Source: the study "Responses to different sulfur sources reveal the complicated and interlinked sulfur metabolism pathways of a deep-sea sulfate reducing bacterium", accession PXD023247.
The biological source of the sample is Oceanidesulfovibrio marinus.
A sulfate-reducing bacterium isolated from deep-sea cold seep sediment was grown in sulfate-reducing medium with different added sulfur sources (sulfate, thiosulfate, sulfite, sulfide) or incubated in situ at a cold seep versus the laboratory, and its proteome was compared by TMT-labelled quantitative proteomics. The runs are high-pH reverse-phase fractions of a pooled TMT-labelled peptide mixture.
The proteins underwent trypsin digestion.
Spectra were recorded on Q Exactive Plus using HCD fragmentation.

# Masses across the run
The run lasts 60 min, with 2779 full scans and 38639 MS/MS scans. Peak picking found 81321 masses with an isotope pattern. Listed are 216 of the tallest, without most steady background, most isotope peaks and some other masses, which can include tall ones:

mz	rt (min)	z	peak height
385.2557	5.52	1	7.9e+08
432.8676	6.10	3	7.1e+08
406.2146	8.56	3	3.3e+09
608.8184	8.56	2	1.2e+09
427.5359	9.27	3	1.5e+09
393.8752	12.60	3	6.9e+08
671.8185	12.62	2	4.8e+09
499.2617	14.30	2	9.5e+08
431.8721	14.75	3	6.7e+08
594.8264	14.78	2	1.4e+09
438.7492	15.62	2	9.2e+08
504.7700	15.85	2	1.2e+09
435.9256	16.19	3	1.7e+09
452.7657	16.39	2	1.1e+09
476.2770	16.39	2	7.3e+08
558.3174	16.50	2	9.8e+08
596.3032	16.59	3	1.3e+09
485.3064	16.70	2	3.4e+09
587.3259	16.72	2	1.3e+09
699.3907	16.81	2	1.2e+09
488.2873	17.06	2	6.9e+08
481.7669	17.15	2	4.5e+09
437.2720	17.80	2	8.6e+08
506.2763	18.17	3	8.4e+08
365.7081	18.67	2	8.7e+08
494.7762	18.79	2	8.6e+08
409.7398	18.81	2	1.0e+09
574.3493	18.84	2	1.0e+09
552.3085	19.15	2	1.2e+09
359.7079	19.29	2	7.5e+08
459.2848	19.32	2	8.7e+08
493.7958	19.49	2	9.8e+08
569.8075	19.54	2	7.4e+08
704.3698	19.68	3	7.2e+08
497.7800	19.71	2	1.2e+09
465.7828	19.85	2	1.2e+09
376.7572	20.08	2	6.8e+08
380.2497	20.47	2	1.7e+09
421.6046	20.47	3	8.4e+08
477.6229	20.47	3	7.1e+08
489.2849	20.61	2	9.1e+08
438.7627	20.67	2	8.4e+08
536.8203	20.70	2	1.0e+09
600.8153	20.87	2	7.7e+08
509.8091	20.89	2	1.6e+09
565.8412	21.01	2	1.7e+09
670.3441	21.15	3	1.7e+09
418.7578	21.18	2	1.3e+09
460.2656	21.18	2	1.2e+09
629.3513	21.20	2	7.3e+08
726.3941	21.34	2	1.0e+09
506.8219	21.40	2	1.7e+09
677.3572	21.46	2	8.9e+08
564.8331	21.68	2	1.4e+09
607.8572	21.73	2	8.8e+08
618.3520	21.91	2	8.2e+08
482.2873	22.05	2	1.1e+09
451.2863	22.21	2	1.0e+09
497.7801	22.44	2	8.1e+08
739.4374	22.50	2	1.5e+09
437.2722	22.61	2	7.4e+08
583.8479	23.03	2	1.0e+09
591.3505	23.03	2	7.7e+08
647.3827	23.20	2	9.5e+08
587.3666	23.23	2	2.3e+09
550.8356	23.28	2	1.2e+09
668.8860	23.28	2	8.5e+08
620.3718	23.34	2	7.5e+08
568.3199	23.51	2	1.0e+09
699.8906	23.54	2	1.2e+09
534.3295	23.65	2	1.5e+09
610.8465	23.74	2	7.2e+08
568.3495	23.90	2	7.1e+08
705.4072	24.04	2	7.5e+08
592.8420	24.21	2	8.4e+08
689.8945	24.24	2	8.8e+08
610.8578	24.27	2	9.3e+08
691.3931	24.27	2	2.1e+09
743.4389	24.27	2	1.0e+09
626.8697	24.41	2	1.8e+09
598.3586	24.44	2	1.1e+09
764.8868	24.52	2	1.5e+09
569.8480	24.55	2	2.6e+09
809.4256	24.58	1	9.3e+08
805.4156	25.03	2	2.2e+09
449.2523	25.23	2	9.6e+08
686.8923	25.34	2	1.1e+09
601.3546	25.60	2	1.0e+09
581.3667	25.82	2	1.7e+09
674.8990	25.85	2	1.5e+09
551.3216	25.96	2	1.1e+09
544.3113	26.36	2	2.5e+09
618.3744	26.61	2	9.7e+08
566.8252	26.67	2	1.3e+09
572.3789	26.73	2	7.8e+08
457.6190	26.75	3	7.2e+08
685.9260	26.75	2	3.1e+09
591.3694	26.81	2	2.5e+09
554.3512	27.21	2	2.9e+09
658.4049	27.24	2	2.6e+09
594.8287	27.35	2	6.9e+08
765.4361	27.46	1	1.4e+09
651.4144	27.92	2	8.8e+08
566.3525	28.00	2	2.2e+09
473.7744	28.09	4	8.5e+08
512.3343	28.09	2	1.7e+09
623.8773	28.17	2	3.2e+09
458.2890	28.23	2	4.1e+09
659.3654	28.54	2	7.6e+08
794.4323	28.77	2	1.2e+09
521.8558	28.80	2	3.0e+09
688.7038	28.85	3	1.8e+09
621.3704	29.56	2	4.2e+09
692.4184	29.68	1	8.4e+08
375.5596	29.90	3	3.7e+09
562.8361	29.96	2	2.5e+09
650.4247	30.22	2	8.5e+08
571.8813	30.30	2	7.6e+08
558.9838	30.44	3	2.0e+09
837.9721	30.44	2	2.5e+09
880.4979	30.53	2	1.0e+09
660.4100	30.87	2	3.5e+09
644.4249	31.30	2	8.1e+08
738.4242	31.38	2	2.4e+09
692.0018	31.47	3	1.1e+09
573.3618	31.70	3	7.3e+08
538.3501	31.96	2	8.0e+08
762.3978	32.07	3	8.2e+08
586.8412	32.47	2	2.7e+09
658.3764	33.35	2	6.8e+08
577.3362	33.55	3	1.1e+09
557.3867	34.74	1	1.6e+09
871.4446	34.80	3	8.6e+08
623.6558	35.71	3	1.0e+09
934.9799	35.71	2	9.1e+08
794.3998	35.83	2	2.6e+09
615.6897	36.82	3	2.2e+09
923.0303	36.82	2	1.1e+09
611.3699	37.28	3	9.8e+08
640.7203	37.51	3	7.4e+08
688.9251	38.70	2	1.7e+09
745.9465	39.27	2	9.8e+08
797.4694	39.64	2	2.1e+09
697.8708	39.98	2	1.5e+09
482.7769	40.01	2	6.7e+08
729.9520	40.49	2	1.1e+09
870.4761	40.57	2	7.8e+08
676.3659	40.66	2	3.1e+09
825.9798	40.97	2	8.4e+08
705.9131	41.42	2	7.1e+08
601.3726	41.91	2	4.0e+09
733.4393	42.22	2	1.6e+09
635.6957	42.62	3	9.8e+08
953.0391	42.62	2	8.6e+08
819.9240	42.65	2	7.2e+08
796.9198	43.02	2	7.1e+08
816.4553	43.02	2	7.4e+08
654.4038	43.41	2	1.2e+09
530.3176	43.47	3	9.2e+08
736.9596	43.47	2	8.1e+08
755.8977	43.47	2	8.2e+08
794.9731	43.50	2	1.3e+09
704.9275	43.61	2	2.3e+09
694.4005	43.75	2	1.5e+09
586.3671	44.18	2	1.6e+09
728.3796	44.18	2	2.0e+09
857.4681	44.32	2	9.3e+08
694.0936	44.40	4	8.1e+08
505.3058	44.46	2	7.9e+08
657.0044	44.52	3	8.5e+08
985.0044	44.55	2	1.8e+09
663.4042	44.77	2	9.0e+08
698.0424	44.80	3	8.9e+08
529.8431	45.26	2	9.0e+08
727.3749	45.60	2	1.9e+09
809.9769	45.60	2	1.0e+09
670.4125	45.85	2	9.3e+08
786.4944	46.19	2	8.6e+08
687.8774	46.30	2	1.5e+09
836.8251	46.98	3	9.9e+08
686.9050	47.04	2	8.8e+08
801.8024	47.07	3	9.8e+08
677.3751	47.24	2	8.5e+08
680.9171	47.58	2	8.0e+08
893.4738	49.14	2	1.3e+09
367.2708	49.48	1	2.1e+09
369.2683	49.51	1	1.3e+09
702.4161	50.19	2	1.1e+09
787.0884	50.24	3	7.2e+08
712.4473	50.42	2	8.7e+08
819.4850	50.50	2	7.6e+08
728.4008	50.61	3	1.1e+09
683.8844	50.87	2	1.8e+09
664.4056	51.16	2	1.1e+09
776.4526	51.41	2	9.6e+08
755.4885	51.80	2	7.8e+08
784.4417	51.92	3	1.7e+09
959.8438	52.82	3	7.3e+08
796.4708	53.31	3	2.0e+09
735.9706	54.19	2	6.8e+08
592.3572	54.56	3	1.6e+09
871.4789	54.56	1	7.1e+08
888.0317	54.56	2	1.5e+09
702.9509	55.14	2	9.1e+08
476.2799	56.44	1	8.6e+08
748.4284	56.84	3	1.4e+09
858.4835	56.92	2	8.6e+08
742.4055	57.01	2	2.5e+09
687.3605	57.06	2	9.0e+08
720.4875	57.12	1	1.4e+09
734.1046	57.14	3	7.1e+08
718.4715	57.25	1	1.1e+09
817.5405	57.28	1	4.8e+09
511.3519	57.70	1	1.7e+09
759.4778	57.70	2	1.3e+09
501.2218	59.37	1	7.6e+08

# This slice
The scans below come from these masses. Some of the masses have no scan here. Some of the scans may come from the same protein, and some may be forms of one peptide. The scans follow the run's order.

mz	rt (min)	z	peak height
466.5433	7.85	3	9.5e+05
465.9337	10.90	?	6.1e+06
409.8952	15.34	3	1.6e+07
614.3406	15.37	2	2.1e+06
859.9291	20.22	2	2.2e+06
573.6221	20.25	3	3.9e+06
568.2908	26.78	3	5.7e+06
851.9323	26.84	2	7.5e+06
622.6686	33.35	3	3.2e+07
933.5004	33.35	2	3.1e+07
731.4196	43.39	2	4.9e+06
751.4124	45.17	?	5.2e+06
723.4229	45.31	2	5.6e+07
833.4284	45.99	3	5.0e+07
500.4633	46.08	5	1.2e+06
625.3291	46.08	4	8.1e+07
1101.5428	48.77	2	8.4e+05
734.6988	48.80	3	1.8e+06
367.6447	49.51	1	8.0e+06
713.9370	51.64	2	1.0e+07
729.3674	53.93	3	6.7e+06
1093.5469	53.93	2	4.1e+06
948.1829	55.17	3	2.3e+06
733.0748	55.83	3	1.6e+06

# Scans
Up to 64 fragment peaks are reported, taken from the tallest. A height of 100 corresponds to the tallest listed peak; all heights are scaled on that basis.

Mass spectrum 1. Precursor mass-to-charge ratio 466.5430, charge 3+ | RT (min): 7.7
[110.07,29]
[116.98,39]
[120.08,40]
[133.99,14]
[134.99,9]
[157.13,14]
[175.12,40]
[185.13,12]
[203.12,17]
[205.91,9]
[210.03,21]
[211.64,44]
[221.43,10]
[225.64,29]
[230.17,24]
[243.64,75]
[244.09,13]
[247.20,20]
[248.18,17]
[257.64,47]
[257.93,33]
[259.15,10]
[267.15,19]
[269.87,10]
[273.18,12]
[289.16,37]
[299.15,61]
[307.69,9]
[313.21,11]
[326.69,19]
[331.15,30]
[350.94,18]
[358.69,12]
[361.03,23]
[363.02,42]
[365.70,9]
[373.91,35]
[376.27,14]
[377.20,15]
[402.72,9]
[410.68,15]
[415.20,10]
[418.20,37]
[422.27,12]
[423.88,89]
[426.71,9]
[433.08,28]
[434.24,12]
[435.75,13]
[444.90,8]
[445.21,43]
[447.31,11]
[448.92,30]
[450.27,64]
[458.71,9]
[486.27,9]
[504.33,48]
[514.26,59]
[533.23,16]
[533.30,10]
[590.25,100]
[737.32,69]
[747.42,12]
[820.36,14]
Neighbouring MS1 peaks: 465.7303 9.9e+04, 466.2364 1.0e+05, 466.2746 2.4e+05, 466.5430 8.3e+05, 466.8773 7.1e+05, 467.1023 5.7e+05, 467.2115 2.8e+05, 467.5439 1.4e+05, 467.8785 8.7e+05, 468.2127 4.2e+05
Peak identities: 175.12 -> y1 | 289.16 -> y2 | 418.20 -> y3 | 533.23 -> y4 | 590.25 -> y5 | 737.32 -> y6 | 377.20 -> b1 | 514.26 -> b2 | 257.64 -> b2^2 | 331.15 -> b3^2 | 820.36 -> y7-CH4SO | 450.27 -> b2-CH4SO | 486.27 -> a2 | 445.21 -> precursor-CH4SO^3 | 110.07 -> immonium H | 120.08 -> immonium F | 230.17 -> cleaved tag
Candidates:
#1 (tmt)-M(ox)HM(ox)FGDENR (secure)
Protein: Aldo/keto reductase (E8L03_07245, A0ABX6NDQ0)

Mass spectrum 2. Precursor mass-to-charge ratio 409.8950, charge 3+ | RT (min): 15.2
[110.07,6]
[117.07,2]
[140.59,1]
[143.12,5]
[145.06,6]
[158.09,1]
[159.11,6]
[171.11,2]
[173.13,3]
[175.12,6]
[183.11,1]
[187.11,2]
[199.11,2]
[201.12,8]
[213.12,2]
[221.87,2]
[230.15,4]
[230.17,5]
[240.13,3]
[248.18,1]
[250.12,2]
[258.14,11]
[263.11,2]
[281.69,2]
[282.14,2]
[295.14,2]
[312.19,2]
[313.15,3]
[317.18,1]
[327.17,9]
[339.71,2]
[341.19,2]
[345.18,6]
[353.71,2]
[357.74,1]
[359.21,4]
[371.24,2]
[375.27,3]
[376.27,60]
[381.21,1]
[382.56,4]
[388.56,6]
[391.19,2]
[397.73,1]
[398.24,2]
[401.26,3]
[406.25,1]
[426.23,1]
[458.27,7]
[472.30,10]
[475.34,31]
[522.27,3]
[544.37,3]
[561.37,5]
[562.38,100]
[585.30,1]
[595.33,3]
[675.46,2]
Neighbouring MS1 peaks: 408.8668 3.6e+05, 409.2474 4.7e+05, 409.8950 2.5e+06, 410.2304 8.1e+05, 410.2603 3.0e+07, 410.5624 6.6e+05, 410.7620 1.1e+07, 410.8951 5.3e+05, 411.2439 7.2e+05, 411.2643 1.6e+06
Peak identities: 175.12 -> y1 | 522.27 -> y4 | 359.21 -> b1 | 472.30 -> b2 | 353.71 -> b4^2 | 158.09 -> y1-NH3 | 371.24 -> y3-CH4SO | 458.27 -> y4-CH4SO | 595.33 -> y5-CH4SO | 426.23 -> y7-H2O^2 | 388.56 -> precursor-CH4SO^3 | 110.07 -> immonium H | 230.17 -> cleaved tag
Candidates:
#1 (tmt)-EIPHSM(ox)LR (probable)
Protein: Glucose-6-phosphate 1-dehydrogenase (zwf, A0A6P1ZBF2)

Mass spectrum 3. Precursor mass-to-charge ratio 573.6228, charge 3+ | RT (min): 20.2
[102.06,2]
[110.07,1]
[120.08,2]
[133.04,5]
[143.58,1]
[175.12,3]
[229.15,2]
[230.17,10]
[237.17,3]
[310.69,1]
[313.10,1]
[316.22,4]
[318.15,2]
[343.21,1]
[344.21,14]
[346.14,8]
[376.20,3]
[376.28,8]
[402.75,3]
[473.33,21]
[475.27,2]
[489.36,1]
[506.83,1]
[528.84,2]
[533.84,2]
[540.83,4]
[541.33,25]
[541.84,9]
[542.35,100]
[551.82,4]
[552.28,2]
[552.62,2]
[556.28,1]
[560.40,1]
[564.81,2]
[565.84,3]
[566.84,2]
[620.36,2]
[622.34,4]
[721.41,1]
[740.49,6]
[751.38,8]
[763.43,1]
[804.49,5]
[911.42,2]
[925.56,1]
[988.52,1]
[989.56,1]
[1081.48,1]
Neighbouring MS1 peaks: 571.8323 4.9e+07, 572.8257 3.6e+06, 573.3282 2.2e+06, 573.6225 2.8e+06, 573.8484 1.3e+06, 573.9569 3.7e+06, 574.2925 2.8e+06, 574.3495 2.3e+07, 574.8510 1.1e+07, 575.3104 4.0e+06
Peak identities: 376.28 -> y1 | 473.33 -> y2 | 237.17 -> y2^2 | 620.36 -> y3 | 310.69 -> y3^2 | 721.41 -> y4 | 475.27 -> b3 | 622.34 -> b4 | 751.38 -> b5 | 911.42 -> b6 | 1081.48 -> b8-H2O | 102.06 -> immonium E | 120.08 -> immonium F | 133.04 -> immonium C(cam) | 230.17 -> cleaved tag
Candidates:
#1 (tmt)-SGTFEC(cam)STM(ox)PK(tmt) (secure)
Protein: Glucose-6-phosphate 1-dehydrogenase (zwf, A0A6P1ZBF2)

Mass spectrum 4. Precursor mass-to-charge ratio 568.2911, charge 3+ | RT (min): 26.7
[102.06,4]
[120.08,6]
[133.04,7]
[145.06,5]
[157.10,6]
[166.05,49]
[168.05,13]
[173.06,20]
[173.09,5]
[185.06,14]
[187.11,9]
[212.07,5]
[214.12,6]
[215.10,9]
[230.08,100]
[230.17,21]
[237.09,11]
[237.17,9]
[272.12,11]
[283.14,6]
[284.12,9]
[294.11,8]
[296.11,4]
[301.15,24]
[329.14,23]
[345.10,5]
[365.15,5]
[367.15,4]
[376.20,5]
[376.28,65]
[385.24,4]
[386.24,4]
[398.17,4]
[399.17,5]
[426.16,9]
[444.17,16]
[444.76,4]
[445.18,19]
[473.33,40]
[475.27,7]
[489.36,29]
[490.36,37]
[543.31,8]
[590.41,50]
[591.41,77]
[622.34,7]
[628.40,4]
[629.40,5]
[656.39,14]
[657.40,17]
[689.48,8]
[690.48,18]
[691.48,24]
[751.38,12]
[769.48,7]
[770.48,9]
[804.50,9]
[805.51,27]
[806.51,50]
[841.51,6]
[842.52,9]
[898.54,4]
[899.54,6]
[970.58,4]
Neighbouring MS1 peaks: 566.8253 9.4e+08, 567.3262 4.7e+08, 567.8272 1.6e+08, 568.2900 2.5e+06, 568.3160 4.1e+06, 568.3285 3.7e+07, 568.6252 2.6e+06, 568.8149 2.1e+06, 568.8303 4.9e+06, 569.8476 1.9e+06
Against scan 3, this peptide measures about 16.00 Da lighter. Shared peaks include scan 3's b3, b4, b5, y1, y2 and y2^2.
Peak identities: 376.28 -> y1 | 473.33 -> y2 | 237.17 -> y2^2 | 475.27 -> b3 | 622.34 -> b4 | 751.38 -> b5 | 102.06 -> immonium E | 120.08 -> immonium F | 133.04 -> immonium C(cam) | 230.17 -> cleaved tag
Candidates:
#1 (tmt)-SGTFEC(cam)STMPK(tmt) (probable)
Protein: Glucose-6-phosphate 1-dehydrogenase (zwf, A0A6P1ZBF2)

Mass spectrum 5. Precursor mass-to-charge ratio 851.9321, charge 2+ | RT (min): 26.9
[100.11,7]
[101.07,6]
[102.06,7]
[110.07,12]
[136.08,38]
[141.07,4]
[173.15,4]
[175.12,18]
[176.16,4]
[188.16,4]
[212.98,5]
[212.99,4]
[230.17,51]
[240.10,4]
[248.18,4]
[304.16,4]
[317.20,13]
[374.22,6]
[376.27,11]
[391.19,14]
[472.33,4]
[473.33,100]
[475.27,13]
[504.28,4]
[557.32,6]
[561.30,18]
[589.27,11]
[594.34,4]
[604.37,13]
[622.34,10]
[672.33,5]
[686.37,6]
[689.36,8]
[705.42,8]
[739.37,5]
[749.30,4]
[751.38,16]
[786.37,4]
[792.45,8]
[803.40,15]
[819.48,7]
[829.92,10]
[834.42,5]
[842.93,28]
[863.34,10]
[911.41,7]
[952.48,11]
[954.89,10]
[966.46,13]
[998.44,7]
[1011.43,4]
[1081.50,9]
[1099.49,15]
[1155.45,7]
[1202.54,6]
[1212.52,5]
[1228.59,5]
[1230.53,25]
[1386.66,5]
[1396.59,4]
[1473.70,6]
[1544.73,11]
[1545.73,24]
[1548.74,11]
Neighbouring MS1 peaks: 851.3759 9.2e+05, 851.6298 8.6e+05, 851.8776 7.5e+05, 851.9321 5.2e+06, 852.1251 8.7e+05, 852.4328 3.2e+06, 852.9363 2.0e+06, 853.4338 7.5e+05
The same neutral mass as scan 4, at another charge and at about the same time. Shared peaks include scan 4's b3, b4, b5, y1 and y2.
Peak identities: 376.27 -> y1 | 473.33 -> y2 | 604.37 -> y3 | 705.42 -> y4 | 792.45 -> y5 | 952.48 -> y6 | 1228.59 -> y8 | 1386.66 -> y10 | 317.20 -> b1 | 374.22 -> b2 | 475.27 -> b3 | 622.34 -> b4 | 751.38 -> b5 | 911.41 -> b6 | 998.44 -> b7 | 1099.49 -> b8 | 1230.53 -> b9 | 1212.52 -> b9-H2O | 594.34 -> a4 | 1202.54 -> a9 | 842.93 -> precursor-H2O^2 | 102.06 -> immonium E | 230.17 -> cleaved tag
Candidates:
#1 (tmt)-SGTFEC(cam)STMPK(tmt) (secure)
Protein: Glucose-6-phosphate 1-dehydrogenase (zwf, A0A6P1ZBF2)

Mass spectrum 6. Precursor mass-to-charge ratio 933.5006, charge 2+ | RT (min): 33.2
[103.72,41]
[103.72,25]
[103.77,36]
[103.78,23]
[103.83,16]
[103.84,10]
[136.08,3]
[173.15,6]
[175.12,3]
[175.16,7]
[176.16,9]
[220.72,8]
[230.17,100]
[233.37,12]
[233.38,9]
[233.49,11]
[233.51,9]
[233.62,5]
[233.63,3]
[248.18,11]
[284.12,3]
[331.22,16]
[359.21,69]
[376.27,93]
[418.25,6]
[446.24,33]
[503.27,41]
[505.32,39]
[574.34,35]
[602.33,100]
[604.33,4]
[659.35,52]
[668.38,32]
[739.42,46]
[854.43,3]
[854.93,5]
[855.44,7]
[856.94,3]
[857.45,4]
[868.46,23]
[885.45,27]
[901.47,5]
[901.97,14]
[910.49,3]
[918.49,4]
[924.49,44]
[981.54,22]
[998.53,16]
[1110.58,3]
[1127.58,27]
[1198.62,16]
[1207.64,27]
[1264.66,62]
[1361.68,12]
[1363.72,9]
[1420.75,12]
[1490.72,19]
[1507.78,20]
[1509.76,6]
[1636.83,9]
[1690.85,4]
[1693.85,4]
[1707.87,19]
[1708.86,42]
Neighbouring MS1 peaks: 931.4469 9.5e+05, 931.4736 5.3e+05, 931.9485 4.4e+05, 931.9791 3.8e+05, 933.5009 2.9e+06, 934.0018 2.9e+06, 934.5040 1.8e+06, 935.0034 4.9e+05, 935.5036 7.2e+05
Peak identities: 376.27 -> y1 | 505.32 -> y2 | 668.38 -> y3 | 739.42 -> y4 | 868.46 -> y5 | 981.54 -> y6 | 1207.64 -> y8 | 1264.66 -> y9 | 1363.72 -> y10 | 1420.75 -> y11 | 1507.78 -> y12 | 359.21 -> b1 | 446.24 -> b2 | 503.27 -> b3 | 602.33 -> b4 | 659.35 -> b5 | 885.45 -> b7 | 998.53 -> b8 | 1127.58 -> b9 | 1198.62 -> b10 | 1361.68 -> b11 | 1490.72 -> b12 | 331.22 -> a1 | 418.25 -> a2 | 574.34 -> a4 | 857.45 -> a7 | 924.49 -> precursor-H2O^2 | 284.12 -> internal GPE | 136.08 -> immonium Y | 230.17 -> cleaved tag
Candidates:
#1 (tmt)-ESGVGPELEAYEK(tmt) (secure)
Protein: Glucose-6-phosphate 1-dehydrogenase (zwf, A0A6P1ZBF2)

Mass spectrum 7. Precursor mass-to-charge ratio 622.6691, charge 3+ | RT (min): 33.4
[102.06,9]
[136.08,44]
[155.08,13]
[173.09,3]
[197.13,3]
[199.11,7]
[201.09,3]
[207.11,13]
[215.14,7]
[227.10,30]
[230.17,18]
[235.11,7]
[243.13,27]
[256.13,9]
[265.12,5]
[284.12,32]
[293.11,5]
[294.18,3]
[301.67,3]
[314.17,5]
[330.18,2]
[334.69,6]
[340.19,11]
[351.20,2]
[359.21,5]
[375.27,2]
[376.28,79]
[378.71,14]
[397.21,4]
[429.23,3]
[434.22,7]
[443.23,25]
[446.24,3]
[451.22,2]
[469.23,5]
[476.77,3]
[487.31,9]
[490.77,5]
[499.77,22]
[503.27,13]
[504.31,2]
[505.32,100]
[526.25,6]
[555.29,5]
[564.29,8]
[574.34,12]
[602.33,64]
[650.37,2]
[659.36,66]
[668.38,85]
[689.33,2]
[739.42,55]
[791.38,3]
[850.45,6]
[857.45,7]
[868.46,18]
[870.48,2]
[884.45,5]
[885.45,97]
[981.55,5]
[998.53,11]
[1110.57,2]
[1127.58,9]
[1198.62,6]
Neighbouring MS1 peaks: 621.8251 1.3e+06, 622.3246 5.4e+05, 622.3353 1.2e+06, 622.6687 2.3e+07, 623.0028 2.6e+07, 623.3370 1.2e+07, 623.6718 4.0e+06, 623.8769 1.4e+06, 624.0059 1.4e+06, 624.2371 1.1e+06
Same neutral mass as scan 6, at another charge and at about the same time. Recurring here: that scan's b9, b10, y1, y2, y3, y4, y5 and y6.
Peak identities: 376.28 -> y1 | 505.32 -> y2 | 668.38 -> y3 | 334.69 -> y3^2 | 739.42 -> y4 | 868.46 -> y5 | 981.55 -> y6 | 359.21 -> b1 | 446.24 -> b2 | 503.27 -> b3 | 602.33 -> b4 | 659.36 -> b5 | 885.45 -> b7 | 998.53 -> b8 | 1127.58 -> b9 | 1198.62 -> b10 | 487.31 -> y2-H2O | 650.37 -> y3-H2O | 850.45 -> y5-H2O | 574.34 -> a4 | 857.45 -> a7 | 155.08 -> internal GP | 173.09 -> internal EA-CO | 199.11 -> internal PE-CO | 201.09 -> internal EA | 207.11 -> internal AY-CO | 215.14 -> internal EL-CO | 227.10 -> internal PE | 235.11 -> internal AY | 243.13 -> internal EL | 265.12 -> internal YE-CO | 284.12 -> internal GPE | 293.11 -> internal YE | 314.17 -> internal LEA | 340.19 -> internal PEL | 397.21 -> internal GPEL | 469.23 -> internal PELE | 102.06 -> immonium E | 136.08 -> immonium Y | 230.17 -> cleaved tag
Candidates:
#1 (tmt)-ESGVGPELEAYEK(tmt) (secure)
Protein: Glucose-6-phosphate 1-dehydrogenase (zwf, A0A6P1ZBF2)

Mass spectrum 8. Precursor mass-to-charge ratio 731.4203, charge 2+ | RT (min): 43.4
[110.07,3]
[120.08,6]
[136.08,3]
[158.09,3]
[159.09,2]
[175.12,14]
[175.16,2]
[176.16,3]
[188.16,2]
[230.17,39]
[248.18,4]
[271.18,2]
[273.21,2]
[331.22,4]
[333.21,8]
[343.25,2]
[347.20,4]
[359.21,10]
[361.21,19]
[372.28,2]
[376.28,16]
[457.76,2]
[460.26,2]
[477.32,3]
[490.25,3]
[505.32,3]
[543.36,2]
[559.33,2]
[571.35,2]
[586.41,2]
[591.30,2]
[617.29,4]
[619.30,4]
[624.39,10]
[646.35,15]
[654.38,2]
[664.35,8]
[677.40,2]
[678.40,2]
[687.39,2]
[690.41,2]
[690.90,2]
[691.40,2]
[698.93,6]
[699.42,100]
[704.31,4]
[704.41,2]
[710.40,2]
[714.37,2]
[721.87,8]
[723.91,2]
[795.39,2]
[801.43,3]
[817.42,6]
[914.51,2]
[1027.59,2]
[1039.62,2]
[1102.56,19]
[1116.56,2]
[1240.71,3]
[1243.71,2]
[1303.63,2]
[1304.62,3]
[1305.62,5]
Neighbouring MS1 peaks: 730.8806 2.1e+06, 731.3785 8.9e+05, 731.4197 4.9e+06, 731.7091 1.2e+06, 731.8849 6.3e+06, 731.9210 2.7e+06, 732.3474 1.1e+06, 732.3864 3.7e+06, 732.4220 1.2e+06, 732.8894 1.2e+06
Peak identities: 175.12 -> y1 | 359.21 -> b1 | 460.26 -> b2 | 559.33 -> b3 | 687.39 -> b4 | 801.43 -> b5 | 914.51 -> b6 | 1027.59 -> b7 | 158.09 -> y1-NH3 | 271.18 -> y2-NH3 | 1039.62 -> y9-CH4SO | 331.22 -> a1 | 699.42 -> precursor-CH4SO^2 | 230.17 -> cleaved tag
Candidates:
#1 (tmt)-ETVQNILM(ox)LR (probable)
Protein: Glucose-6-phosphate 1-dehydrogenase (zwf, A0A6P1ZBF2)
Probably mixed in: (tmt)-MPLMDGLEATR (2+), giving 347.20 -> y3 | 571.35 -> b3 | 646.35 -> y6 | 817.42 -> b5 | 1102.56 -> y10 | 1116.56 -> b8

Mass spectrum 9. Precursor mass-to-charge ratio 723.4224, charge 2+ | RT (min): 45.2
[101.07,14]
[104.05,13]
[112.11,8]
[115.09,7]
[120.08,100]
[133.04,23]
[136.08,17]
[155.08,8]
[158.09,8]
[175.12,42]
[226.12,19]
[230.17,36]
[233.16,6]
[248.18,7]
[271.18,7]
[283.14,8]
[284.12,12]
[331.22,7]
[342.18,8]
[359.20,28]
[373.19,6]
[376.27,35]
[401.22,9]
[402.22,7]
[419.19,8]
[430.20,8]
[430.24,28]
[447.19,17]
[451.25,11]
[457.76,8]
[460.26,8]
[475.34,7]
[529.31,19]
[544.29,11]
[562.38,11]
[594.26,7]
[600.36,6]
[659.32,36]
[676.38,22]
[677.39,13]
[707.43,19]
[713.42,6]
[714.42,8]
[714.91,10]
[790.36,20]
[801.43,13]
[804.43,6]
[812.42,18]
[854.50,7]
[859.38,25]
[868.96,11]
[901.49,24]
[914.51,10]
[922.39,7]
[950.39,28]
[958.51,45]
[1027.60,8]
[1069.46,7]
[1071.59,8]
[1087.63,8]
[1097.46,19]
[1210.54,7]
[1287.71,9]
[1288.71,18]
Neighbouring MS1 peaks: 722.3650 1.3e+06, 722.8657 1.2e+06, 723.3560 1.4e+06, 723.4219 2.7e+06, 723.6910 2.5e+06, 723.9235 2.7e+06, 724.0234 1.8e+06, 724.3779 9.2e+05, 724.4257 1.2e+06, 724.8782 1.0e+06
Compared with scan 8, the neutral mass is about 16.00 Da lighter. Recurring here: that scan's b2, b5, b6, b7 and y1.
Peak identities: 175.12 -> y1 | 1087.63 -> y9 | 460.26 -> b2 | 801.43 -> b5 | 914.51 -> b6 | 1027.60 -> b7 | 158.09 -> y1-NH3 | 271.18 -> y2-NH3 | 402.22 -> y3-NH3 | 331.22 -> a1 | 714.42 -> precursor-H2O^2 | 714.91 -> precursor-NH3^2 | 101.07 -> immonium Q | 104.05 -> immonium M | 230.17 -> cleaved tag
Candidates:
#1 (tmt)-ETVQNILMLR (secure)
Protein: Glucose-6-phosphate 1-dehydrogenase (zwf, A0A6P1ZBF2)
Probably mixed in: (tmt)-QADDMC(cam)FIGPQFVAPSR (3+), giving 359.20 -> y3 | 430.24 -> y4 | 529.31 -> y5 | 544.29 -> b3 | 659.32 -> b4 | 676.38 -> y6 | 790.36 -> b5 | 804.43 -> y7 | 901.49 -> y8 | 950.39 -> b6 | 958.51 -> y9 | 1071.59 -> y10 | 1097.46 -> b7 | 1210.54 -> b8

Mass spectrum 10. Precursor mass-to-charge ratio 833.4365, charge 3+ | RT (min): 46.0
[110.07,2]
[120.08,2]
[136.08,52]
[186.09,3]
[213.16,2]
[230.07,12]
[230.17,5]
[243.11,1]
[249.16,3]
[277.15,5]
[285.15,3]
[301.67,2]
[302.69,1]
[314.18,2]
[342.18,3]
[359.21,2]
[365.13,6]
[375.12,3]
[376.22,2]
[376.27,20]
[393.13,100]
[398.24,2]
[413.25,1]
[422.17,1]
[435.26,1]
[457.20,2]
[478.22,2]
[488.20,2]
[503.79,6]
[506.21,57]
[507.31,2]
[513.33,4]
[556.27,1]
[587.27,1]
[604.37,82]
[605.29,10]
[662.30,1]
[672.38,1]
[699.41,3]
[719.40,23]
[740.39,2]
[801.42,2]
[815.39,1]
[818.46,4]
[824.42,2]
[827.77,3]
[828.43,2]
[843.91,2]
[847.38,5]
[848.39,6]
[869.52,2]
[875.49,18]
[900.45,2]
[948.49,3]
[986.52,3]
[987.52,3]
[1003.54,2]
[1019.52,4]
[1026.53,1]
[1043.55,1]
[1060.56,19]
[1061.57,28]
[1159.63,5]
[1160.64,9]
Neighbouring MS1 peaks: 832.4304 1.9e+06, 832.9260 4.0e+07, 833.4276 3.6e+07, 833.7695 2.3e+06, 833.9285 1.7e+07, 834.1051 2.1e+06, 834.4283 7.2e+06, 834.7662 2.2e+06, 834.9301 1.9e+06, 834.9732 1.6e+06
Peak identities: 376.27 -> y1 | 513.33 -> y2 | 699.41 -> y3 | 869.52 -> y5 | 435.26 -> y5^2 | 503.79 -> y6^2 | 740.39 -> y10^2 | 359.21 -> b1 | 672.38 -> b4 | 801.42 -> b5 | 948.49 -> b6 | 1019.52 -> b7 | 815.39 -> b12^2 | 843.91 -> b13^2 | 900.45 -> b14^2 | 398.24 -> y4-NH3^2 | 827.77 -> precursor-NH3^3 | 110.07 -> immonium H | 120.08 -> immonium F | 230.17 -> cleaved tag
Candidates:
#1 (tmt)-EALEEFAPNFDHGLWHK(tmt) (probable)
Protein: Glucose-6-phosphate 1-dehydrogenase (zwf, A0A6P1ZBF2)

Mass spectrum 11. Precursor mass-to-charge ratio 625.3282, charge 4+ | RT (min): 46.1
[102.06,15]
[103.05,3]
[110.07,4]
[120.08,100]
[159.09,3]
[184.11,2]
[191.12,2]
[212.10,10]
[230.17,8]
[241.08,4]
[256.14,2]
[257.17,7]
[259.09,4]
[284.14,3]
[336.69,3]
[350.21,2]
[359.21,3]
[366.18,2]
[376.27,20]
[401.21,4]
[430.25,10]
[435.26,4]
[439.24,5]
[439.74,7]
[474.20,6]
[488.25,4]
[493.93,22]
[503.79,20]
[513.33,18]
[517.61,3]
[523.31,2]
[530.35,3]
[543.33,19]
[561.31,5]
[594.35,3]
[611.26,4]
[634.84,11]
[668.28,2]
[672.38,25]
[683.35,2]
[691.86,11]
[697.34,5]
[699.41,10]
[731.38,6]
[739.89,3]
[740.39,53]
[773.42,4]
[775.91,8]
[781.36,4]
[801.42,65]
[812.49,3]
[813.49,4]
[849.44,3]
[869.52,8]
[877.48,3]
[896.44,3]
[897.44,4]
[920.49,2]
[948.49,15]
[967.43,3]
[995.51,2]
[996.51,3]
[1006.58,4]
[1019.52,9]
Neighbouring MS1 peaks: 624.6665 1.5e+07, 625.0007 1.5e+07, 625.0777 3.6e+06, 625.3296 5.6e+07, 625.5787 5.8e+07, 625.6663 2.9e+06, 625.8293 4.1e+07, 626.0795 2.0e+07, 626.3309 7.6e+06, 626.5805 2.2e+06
The same neutral mass as scan 10, in a different charge state and at about the same time. Shared peaks include scan 10's b7, y1, y2, y3, y5, y5^2, y6^2 and y10^2.
Peak identities: 376.27 -> y1 | 513.33 -> y2 | 257.17 -> y2^2 | 699.41 -> y3 | 350.21 -> y3^2 | 812.49 -> y4 | 869.52 -> y5 | 435.26 -> y5^2 | 1006.58 -> y6 | 503.79 -> y6^2 | 561.31 -> y7^2 | 634.84 -> y8^2 | 691.86 -> y9^2 | 740.39 -> y10^2 | 493.93 -> y10^3 | 775.91 -> y11^2 | 517.61 -> y11^3 | 849.44 -> y12^2 | 359.21 -> b1 | 430.25 -> b2 | 543.33 -> b3 | 672.38 -> b4 | 801.42 -> b5 | 948.49 -> b6 | 1019.52 -> b7 | 683.35 -> y9-NH3^2 | 731.38 -> y10-H2O^2 | 773.42 -> a5 | 920.49 -> a6 | 184.11 -> internal PN-CO | 212.10 -> internal PN | 241.08 -> internal EE-H2O | 259.09 -> internal EE | 474.20 -> internal PNFD | 611.26 -> internal PNFDH | 668.28 -> internal PNFDHG | 102.06 -> immonium E | 110.07 -> immonium H | 120.08 -> immonium F | 159.09 -> immonium W | 230.17 -> cleaved tag
Candidates:
#1 (tmt)-EALEEFAPNFDHGLWHK(tmt) (secure)
Protein: Glucose-6-phosphate 1-dehydrogenase (zwf, A0A6P1ZBF2)
Probably mixed in: (tmt)-VGM(ox)DTFVPWAM(ox)K(tmt) (3+), giving 523.31 -> y2 | 594.35 -> y3 | 877.48 -> y5 | 896.44 -> b6 | 995.51 -> b7

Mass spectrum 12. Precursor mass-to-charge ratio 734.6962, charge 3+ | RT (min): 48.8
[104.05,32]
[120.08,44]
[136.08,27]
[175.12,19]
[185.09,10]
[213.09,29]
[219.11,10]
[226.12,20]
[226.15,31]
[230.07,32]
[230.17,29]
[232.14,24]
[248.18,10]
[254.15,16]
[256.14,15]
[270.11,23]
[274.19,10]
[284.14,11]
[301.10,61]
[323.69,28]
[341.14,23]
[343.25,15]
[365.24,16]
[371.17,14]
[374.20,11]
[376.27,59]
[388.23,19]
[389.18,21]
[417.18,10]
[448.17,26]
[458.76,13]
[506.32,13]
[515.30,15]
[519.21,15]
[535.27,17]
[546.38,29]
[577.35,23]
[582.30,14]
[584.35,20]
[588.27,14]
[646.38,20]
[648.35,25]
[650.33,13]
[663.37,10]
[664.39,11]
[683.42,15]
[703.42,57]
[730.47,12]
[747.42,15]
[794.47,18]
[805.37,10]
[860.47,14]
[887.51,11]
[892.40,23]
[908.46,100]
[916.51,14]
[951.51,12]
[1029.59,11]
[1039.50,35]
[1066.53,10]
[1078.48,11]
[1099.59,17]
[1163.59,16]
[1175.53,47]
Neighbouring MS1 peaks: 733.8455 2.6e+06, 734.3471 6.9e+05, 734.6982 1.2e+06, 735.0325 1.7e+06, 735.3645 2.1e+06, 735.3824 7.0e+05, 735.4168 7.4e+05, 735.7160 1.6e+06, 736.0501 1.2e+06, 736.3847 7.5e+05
Peak identities: 175.12 -> y1 | 232.14 -> y2 | 388.23 -> y4 | 535.27 -> y5 | 648.35 -> y6 | 747.42 -> y7 | 951.51 -> y9 | 1066.53 -> y10 | 1163.59 -> y11 | 582.30 -> y11^2 | 343.25 -> b1 | 506.32 -> b2 | 577.35 -> b3 | 664.39 -> b4 | 908.46 -> b6 | 1039.50 -> b7 | 584.35 -> y6-CH4SO | 683.42 -> y7-CH4SO | 887.51 -> y9-CH4SO | 1099.59 -> y11-CH4SO | 646.38 -> b4-H2O | 270.11 -> internal PDG | 417.18 -> internal PDGF | 104.05 -> immonium M | 120.08 -> immonium F | 136.08 -> immonium Y | 230.17 -> cleaved tag
Candidates:
#1 (tmt)-LYASEDMPDGFVIM(ox)GVGR (secure)
Protein: Glucose-6-phosphate 1-dehydrogenase (zwf, A0A6P1ZBF2)

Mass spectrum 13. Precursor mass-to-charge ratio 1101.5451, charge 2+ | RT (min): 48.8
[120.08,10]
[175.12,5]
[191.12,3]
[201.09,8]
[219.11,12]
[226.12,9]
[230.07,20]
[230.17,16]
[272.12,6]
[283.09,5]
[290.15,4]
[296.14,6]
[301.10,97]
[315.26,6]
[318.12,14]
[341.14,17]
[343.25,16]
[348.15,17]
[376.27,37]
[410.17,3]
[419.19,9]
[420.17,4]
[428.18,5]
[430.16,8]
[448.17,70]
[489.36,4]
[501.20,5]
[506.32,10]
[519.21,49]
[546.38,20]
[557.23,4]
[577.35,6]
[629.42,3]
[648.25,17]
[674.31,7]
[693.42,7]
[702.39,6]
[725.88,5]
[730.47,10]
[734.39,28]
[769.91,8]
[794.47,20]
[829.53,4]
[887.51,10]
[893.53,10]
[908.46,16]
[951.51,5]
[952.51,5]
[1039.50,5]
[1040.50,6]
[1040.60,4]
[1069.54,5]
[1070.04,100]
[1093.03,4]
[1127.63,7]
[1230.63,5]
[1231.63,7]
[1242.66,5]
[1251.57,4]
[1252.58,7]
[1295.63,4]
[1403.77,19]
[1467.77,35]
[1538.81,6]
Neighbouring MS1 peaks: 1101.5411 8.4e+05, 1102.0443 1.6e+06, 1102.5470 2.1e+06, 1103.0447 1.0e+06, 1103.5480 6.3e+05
Same neutral mass as scan 12, in a different charge state and at about the same time. The peaks in common include that scan's b1, b2, b3, b6, b7, y1 and y9.
Peak identities: 175.12 -> y1 | 951.51 -> y9 | 343.25 -> b1 | 506.32 -> b2 | 577.35 -> b3 | 908.46 -> b6 | 1039.50 -> b7 | 1251.57 -> b9 | 887.51 -> y9-CH4SO | 1230.63 -> y12-CH4SO | 315.26 -> a1 | 1069.54 -> precursor-CH4SO^2 | 1093.03 -> precursor-NH3^2 | 120.08 -> immonium F | 230.17 -> cleaved tag | 952.51 -> y9 M+1 | 1040.50 -> b7 M+1 | 1231.63 -> y12-CH4SO M+1
Candidates:
#1 (tmt)-LYASEDMPDGFVIM(ox)GVGR (probable)
Protein: Glucose-6-phosphate 1-dehydrogenase (zwf, A0A6P1ZBF2)

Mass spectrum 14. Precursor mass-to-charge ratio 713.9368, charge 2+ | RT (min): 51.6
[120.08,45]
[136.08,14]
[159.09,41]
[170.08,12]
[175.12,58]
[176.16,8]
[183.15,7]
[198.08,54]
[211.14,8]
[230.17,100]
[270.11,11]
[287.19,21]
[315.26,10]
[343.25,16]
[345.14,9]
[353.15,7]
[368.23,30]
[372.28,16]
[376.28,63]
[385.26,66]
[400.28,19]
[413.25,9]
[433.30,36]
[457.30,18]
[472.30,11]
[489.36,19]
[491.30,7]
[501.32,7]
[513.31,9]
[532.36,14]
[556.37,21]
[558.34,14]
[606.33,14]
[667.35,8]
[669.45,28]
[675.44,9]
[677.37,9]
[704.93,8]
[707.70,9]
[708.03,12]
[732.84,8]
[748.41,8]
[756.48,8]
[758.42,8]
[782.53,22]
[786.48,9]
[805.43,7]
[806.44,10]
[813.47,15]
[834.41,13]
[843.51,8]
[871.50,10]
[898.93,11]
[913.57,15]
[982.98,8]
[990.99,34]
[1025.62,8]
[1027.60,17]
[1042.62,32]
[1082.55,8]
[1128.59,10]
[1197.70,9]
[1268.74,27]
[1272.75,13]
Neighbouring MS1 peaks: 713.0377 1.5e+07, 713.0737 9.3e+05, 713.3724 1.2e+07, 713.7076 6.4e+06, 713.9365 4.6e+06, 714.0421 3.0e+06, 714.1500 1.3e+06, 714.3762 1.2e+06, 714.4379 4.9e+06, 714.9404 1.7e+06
Peak identities: 175.12 -> y1 | 385.26 -> y3 | 758.42 -> y6 | 871.50 -> y7 | 1027.60 -> y9 | 287.19 -> b1 | 400.28 -> b2 | 457.30 -> b3 | 556.37 -> b4 | 669.45 -> b5 | 782.53 -> b6 | 913.57 -> b7 | 1042.62 -> b8 | 368.23 -> y3-NH3 | 372.28 -> a2 | 704.93 -> precursor-H2O^2 | 230.17 -> cleaved tag
Candidates:
#1 (tmt)-GIGVIIMEPLR (secure)
Protein: Aldo/keto reductase (E8L03_07245, A0ABX6NDQ0)

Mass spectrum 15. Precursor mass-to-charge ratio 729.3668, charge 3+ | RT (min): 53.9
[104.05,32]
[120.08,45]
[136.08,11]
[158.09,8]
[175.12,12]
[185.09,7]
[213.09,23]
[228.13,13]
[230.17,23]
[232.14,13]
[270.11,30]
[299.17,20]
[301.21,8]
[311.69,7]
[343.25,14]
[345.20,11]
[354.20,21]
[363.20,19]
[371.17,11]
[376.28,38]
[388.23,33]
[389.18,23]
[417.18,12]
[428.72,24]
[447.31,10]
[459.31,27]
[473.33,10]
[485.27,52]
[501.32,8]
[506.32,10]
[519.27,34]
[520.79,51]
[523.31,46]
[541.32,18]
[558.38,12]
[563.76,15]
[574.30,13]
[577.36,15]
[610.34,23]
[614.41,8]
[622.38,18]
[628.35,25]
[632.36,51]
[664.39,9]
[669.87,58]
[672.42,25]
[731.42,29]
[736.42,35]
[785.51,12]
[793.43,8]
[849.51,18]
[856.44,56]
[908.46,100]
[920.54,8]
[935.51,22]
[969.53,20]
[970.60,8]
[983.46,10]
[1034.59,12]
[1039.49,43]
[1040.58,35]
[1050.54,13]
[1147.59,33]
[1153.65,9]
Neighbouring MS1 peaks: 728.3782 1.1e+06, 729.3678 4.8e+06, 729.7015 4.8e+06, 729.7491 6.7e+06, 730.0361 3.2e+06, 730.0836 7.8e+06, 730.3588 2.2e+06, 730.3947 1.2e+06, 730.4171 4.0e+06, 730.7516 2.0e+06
Relative to scan 12, the neutral mass is about 15.99 Da lighter. Recurring here: that scan's b1, b2, b4, b6, b7, y1, y2 and y4. Shifted by that mass: scan 12's y5 to 519.27, y6 to 632.36, y7 to 731.42, y9 to 935.51, y10 to 1050.54.
Peak identities: 175.12 -> y1 | 232.14 -> y2 | 388.23 -> y4 | 519.27 -> y5 | 632.36 -> y6 | 731.42 -> y7 | 935.51 -> y9 | 1050.54 -> y10 | 1147.59 -> y11 | 574.30 -> y11^2 | 343.25 -> b1 | 506.32 -> b2 | 664.39 -> b4 | 793.43 -> b5 | 908.46 -> b6 | 1039.49 -> b7 | 158.09 -> y1-NH3 | 270.11 -> internal PDG | 417.18 -> internal PDGF | 104.05 -> immonium M | 120.08 -> immonium F | 136.08 -> immonium Y | 230.17 -> cleaved tag
Candidates:
#1 (tmt)-LYASEDMPDGFVIMGVGR (secure)
Protein: Glucose-6-phosphate 1-dehydrogenase (zwf, A0A6P1ZBF2)

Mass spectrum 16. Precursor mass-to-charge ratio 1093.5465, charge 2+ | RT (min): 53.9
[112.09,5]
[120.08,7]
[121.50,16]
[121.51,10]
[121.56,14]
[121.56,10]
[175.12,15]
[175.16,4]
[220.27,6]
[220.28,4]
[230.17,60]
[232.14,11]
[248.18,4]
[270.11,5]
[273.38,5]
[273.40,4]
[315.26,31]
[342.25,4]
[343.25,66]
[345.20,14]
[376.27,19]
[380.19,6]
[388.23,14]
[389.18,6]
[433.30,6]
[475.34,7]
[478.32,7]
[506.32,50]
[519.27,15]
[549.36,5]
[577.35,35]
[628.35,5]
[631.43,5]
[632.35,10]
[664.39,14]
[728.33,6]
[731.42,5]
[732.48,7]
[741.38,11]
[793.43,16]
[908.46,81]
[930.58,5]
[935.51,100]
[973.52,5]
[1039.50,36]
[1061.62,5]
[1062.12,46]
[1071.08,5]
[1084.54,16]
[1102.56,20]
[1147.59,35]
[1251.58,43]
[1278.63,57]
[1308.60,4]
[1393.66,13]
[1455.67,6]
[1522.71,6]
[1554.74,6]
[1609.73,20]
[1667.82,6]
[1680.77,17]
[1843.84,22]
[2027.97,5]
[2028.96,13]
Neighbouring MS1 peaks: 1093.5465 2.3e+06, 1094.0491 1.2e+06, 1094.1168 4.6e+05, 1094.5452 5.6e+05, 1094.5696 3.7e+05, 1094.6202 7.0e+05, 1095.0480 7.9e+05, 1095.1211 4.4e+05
The same neutral mass as scan 15, in a different charge state and at about the same time. Recurring here: scan 15's y1, y2, y4, y5, y6, y7, y9 and y11.
Peak identities: 175.12 -> y1 | 232.14 -> y2 | 388.23 -> y4 | 519.27 -> y5 | 632.35 -> y6 | 731.42 -> y7 | 935.51 -> y9 | 1147.59 -> y11 | 1278.63 -> y12 | 1393.66 -> y13 | 1522.71 -> y14 | 1609.73 -> y15 | 1680.77 -> y16 | 1843.84 -> y17 | 343.25 -> b1 | 506.32 -> b2 | 577.35 -> b3 | 664.39 -> b4 | 793.43 -> b5 | 908.46 -> b6 | 1039.50 -> b7 | 1251.58 -> b9 | 1308.60 -> b10 | 1455.67 -> b11 | 1554.74 -> b12 | 1667.82 -> b13 | 315.26 -> a1 | 478.32 -> a2 | 549.36 -> a3 | 1084.54 -> precursor-H2O^2 | 270.11 -> internal PDG | 112.09 -> immonium R-NH3 | 120.08 -> immonium F | 230.17 -> cleaved tag
Candidates:
#1 (tmt)-LYASEDMPDGFVIMGVGR (secure)
Protein: Glucose-6-phosphate 1-dehydrogenase (zwf, A0A6P1ZBF2)

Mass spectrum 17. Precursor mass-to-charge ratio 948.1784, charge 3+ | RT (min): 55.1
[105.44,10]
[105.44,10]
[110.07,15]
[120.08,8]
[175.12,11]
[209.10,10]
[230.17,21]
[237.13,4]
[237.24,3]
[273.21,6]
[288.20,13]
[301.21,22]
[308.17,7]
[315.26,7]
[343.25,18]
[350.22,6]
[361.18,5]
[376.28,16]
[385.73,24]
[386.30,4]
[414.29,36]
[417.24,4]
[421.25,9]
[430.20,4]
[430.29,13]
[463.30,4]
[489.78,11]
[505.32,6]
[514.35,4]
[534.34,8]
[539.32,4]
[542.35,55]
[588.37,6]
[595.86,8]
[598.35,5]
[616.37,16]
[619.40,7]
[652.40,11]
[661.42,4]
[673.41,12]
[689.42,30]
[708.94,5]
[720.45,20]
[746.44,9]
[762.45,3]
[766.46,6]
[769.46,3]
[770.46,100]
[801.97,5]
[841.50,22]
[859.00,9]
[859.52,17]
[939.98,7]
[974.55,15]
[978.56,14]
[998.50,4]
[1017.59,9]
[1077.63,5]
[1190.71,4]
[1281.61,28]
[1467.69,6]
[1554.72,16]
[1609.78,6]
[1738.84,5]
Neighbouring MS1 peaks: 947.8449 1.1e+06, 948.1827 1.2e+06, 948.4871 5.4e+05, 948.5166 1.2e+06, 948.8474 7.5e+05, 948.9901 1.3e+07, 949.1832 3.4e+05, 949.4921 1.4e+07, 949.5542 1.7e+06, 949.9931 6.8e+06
Peak identities: 376.28 -> y1 | 505.32 -> y2 | 978.56 -> b4 | 489.78 -> b4^2 | 1190.71 -> b6 | 595.86 -> b6^2 | 652.40 -> b7^2 | 110.07 -> immonium H | 120.08 -> immonium F | 230.17 -> cleaved tag
Candidates:
#1 (tmt)-EFK(tmt)DLVLGQ(deam)YM(ox)SGTVHGEK(tmt) (outside chance)
#2 (tmt)-EFK(tmt)DLVLGQYM(ox)SGTVHGEK(tmt) as its M+1 isotope (outside chance)
Protein: Glucose-6-phosphate 1-dehydrogenase (zwf, A0A6P1ZBF2), if the peptide is right

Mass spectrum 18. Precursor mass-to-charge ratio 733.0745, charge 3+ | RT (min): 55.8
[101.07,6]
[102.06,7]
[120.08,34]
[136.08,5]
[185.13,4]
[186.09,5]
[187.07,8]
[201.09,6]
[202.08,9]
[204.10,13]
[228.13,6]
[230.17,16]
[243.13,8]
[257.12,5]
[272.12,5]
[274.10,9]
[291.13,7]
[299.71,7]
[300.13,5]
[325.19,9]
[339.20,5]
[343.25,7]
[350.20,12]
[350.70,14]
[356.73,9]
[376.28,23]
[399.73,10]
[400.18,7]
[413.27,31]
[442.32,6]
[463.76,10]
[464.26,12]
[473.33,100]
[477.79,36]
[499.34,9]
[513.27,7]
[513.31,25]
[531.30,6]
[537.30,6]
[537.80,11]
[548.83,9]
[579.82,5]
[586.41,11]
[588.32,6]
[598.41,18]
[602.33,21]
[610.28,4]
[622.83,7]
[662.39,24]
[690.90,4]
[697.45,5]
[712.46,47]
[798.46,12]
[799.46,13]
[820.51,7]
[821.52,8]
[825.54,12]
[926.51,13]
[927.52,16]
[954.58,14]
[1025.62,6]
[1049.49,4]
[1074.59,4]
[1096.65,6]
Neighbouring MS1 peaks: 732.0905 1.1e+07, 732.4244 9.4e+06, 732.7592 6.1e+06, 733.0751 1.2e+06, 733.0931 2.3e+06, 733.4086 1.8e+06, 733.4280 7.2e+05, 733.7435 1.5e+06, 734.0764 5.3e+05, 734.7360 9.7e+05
Peak identities: 204.10 -> y2 | 291.13 -> y3 | 343.25 -> b1 | 442.32 -> b2 | 499.34 -> b3 | 598.41 -> b4 | 712.46 -> b5 | 825.54 -> b6 | 954.58 -> b7 | 1025.62 -> b8 | 1096.65 -> b9 | 186.09 -> y2-H2O | 187.07 -> y2-NH3 | 274.10 -> y3-NH3 | 257.12 -> internal AAN | 272.12 -> internal EAA | 102.06 -> immonium E | 230.17 -> cleaved tag
Candidates:
#1 (tmt)-IVGVNLEAANLGAEAALASNA (secure)
Protein: Indolepyruvate ferredoxin oxidoreductase (DQK91_13380, A0A6P1ZF46)

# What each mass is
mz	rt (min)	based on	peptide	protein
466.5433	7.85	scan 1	(tmt)-M(ox)HM(ox)FGDENR	Aldo/keto reductase (A0ABX6NDQ0)
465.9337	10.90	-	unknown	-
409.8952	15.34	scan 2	(tmt)-EIPHSM(ox)LR	zwf
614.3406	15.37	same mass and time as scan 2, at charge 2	(tmt)-EIPHSM(ox)LR	zwf
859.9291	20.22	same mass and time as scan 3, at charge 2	(tmt)-SGTFEC(cam)STM(ox)PK(tmt)	zwf
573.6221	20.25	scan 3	(tmt)-SGTFEC(cam)STM(ox)PK(tmt)	zwf
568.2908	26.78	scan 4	(tmt)-SGTFEC(cam)STMPK(tmt)	zwf
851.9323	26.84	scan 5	(tmt)-SGTFEC(cam)STMPK(tmt)	zwf
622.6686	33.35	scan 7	(tmt)-ESGVGPELEAYEK(tmt)	zwf
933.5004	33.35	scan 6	(tmt)-ESGVGPELEAYEK(tmt)	zwf
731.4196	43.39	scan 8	(tmt)-ETVQNILM(ox)LR	zwf
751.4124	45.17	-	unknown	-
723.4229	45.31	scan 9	(tmt)-ETVQNILMLR	zwf
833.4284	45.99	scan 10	(tmt)-EALEEFAPNFDHGLWHK(tmt)	zwf
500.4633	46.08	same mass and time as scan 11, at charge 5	(tmt)-EALEEFAPNFDHGLWHK(tmt)	zwf
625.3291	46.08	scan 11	(tmt)-EALEEFAPNFDHGLWHK(tmt)	zwf
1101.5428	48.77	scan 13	(tmt)-LYASEDMPDGFVIM(ox)GVGR	zwf
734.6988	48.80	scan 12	(tmt)-LYASEDMPDGFVIM(ox)GVGR	zwf
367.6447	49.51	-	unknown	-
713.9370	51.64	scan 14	(tmt)-GIGVIIMEPLR	Aldo/keto reductase (A0ABX6NDQ0)
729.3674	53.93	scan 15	(tmt)-LYASEDMPDGFVIMGVGR	zwf
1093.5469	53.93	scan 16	(tmt)-LYASEDMPDGFVIMGVGR	zwf
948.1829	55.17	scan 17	(tmt)-EFK(tmt)DLVLGQ(deam)YM(ox)SGTVHGEK(tmt) (only a guess)	zwf, if the peptide is right
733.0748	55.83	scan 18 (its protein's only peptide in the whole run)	(tmt)-IVGVNLEAANLGAEAALASNA	Indolepyruvate ferredoxin oxidoreductase (A0A6P1ZF46) (rests on one peptide)

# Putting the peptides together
- Scans 1 and 14: 2 peptides of Aldo/keto reductase (E8L03_07245, A0ABX6NDQ0). These scans cover residues 195-205 and 321-329 of its 400 residues.
- Scans 2, 3, 4, 5, 6, 7, 8, 9, 10, 11, 12, 13, 15 and 16: 6 peptides of Glucose-6-phosphate 1-dehydrogenase (zwf, A0A6P1ZBF2). These scans cover residues 16-26, 53-70, 84-100, 216-225, 388-395 and 443-455 of its 527 residues. Scan 17 may belong here too.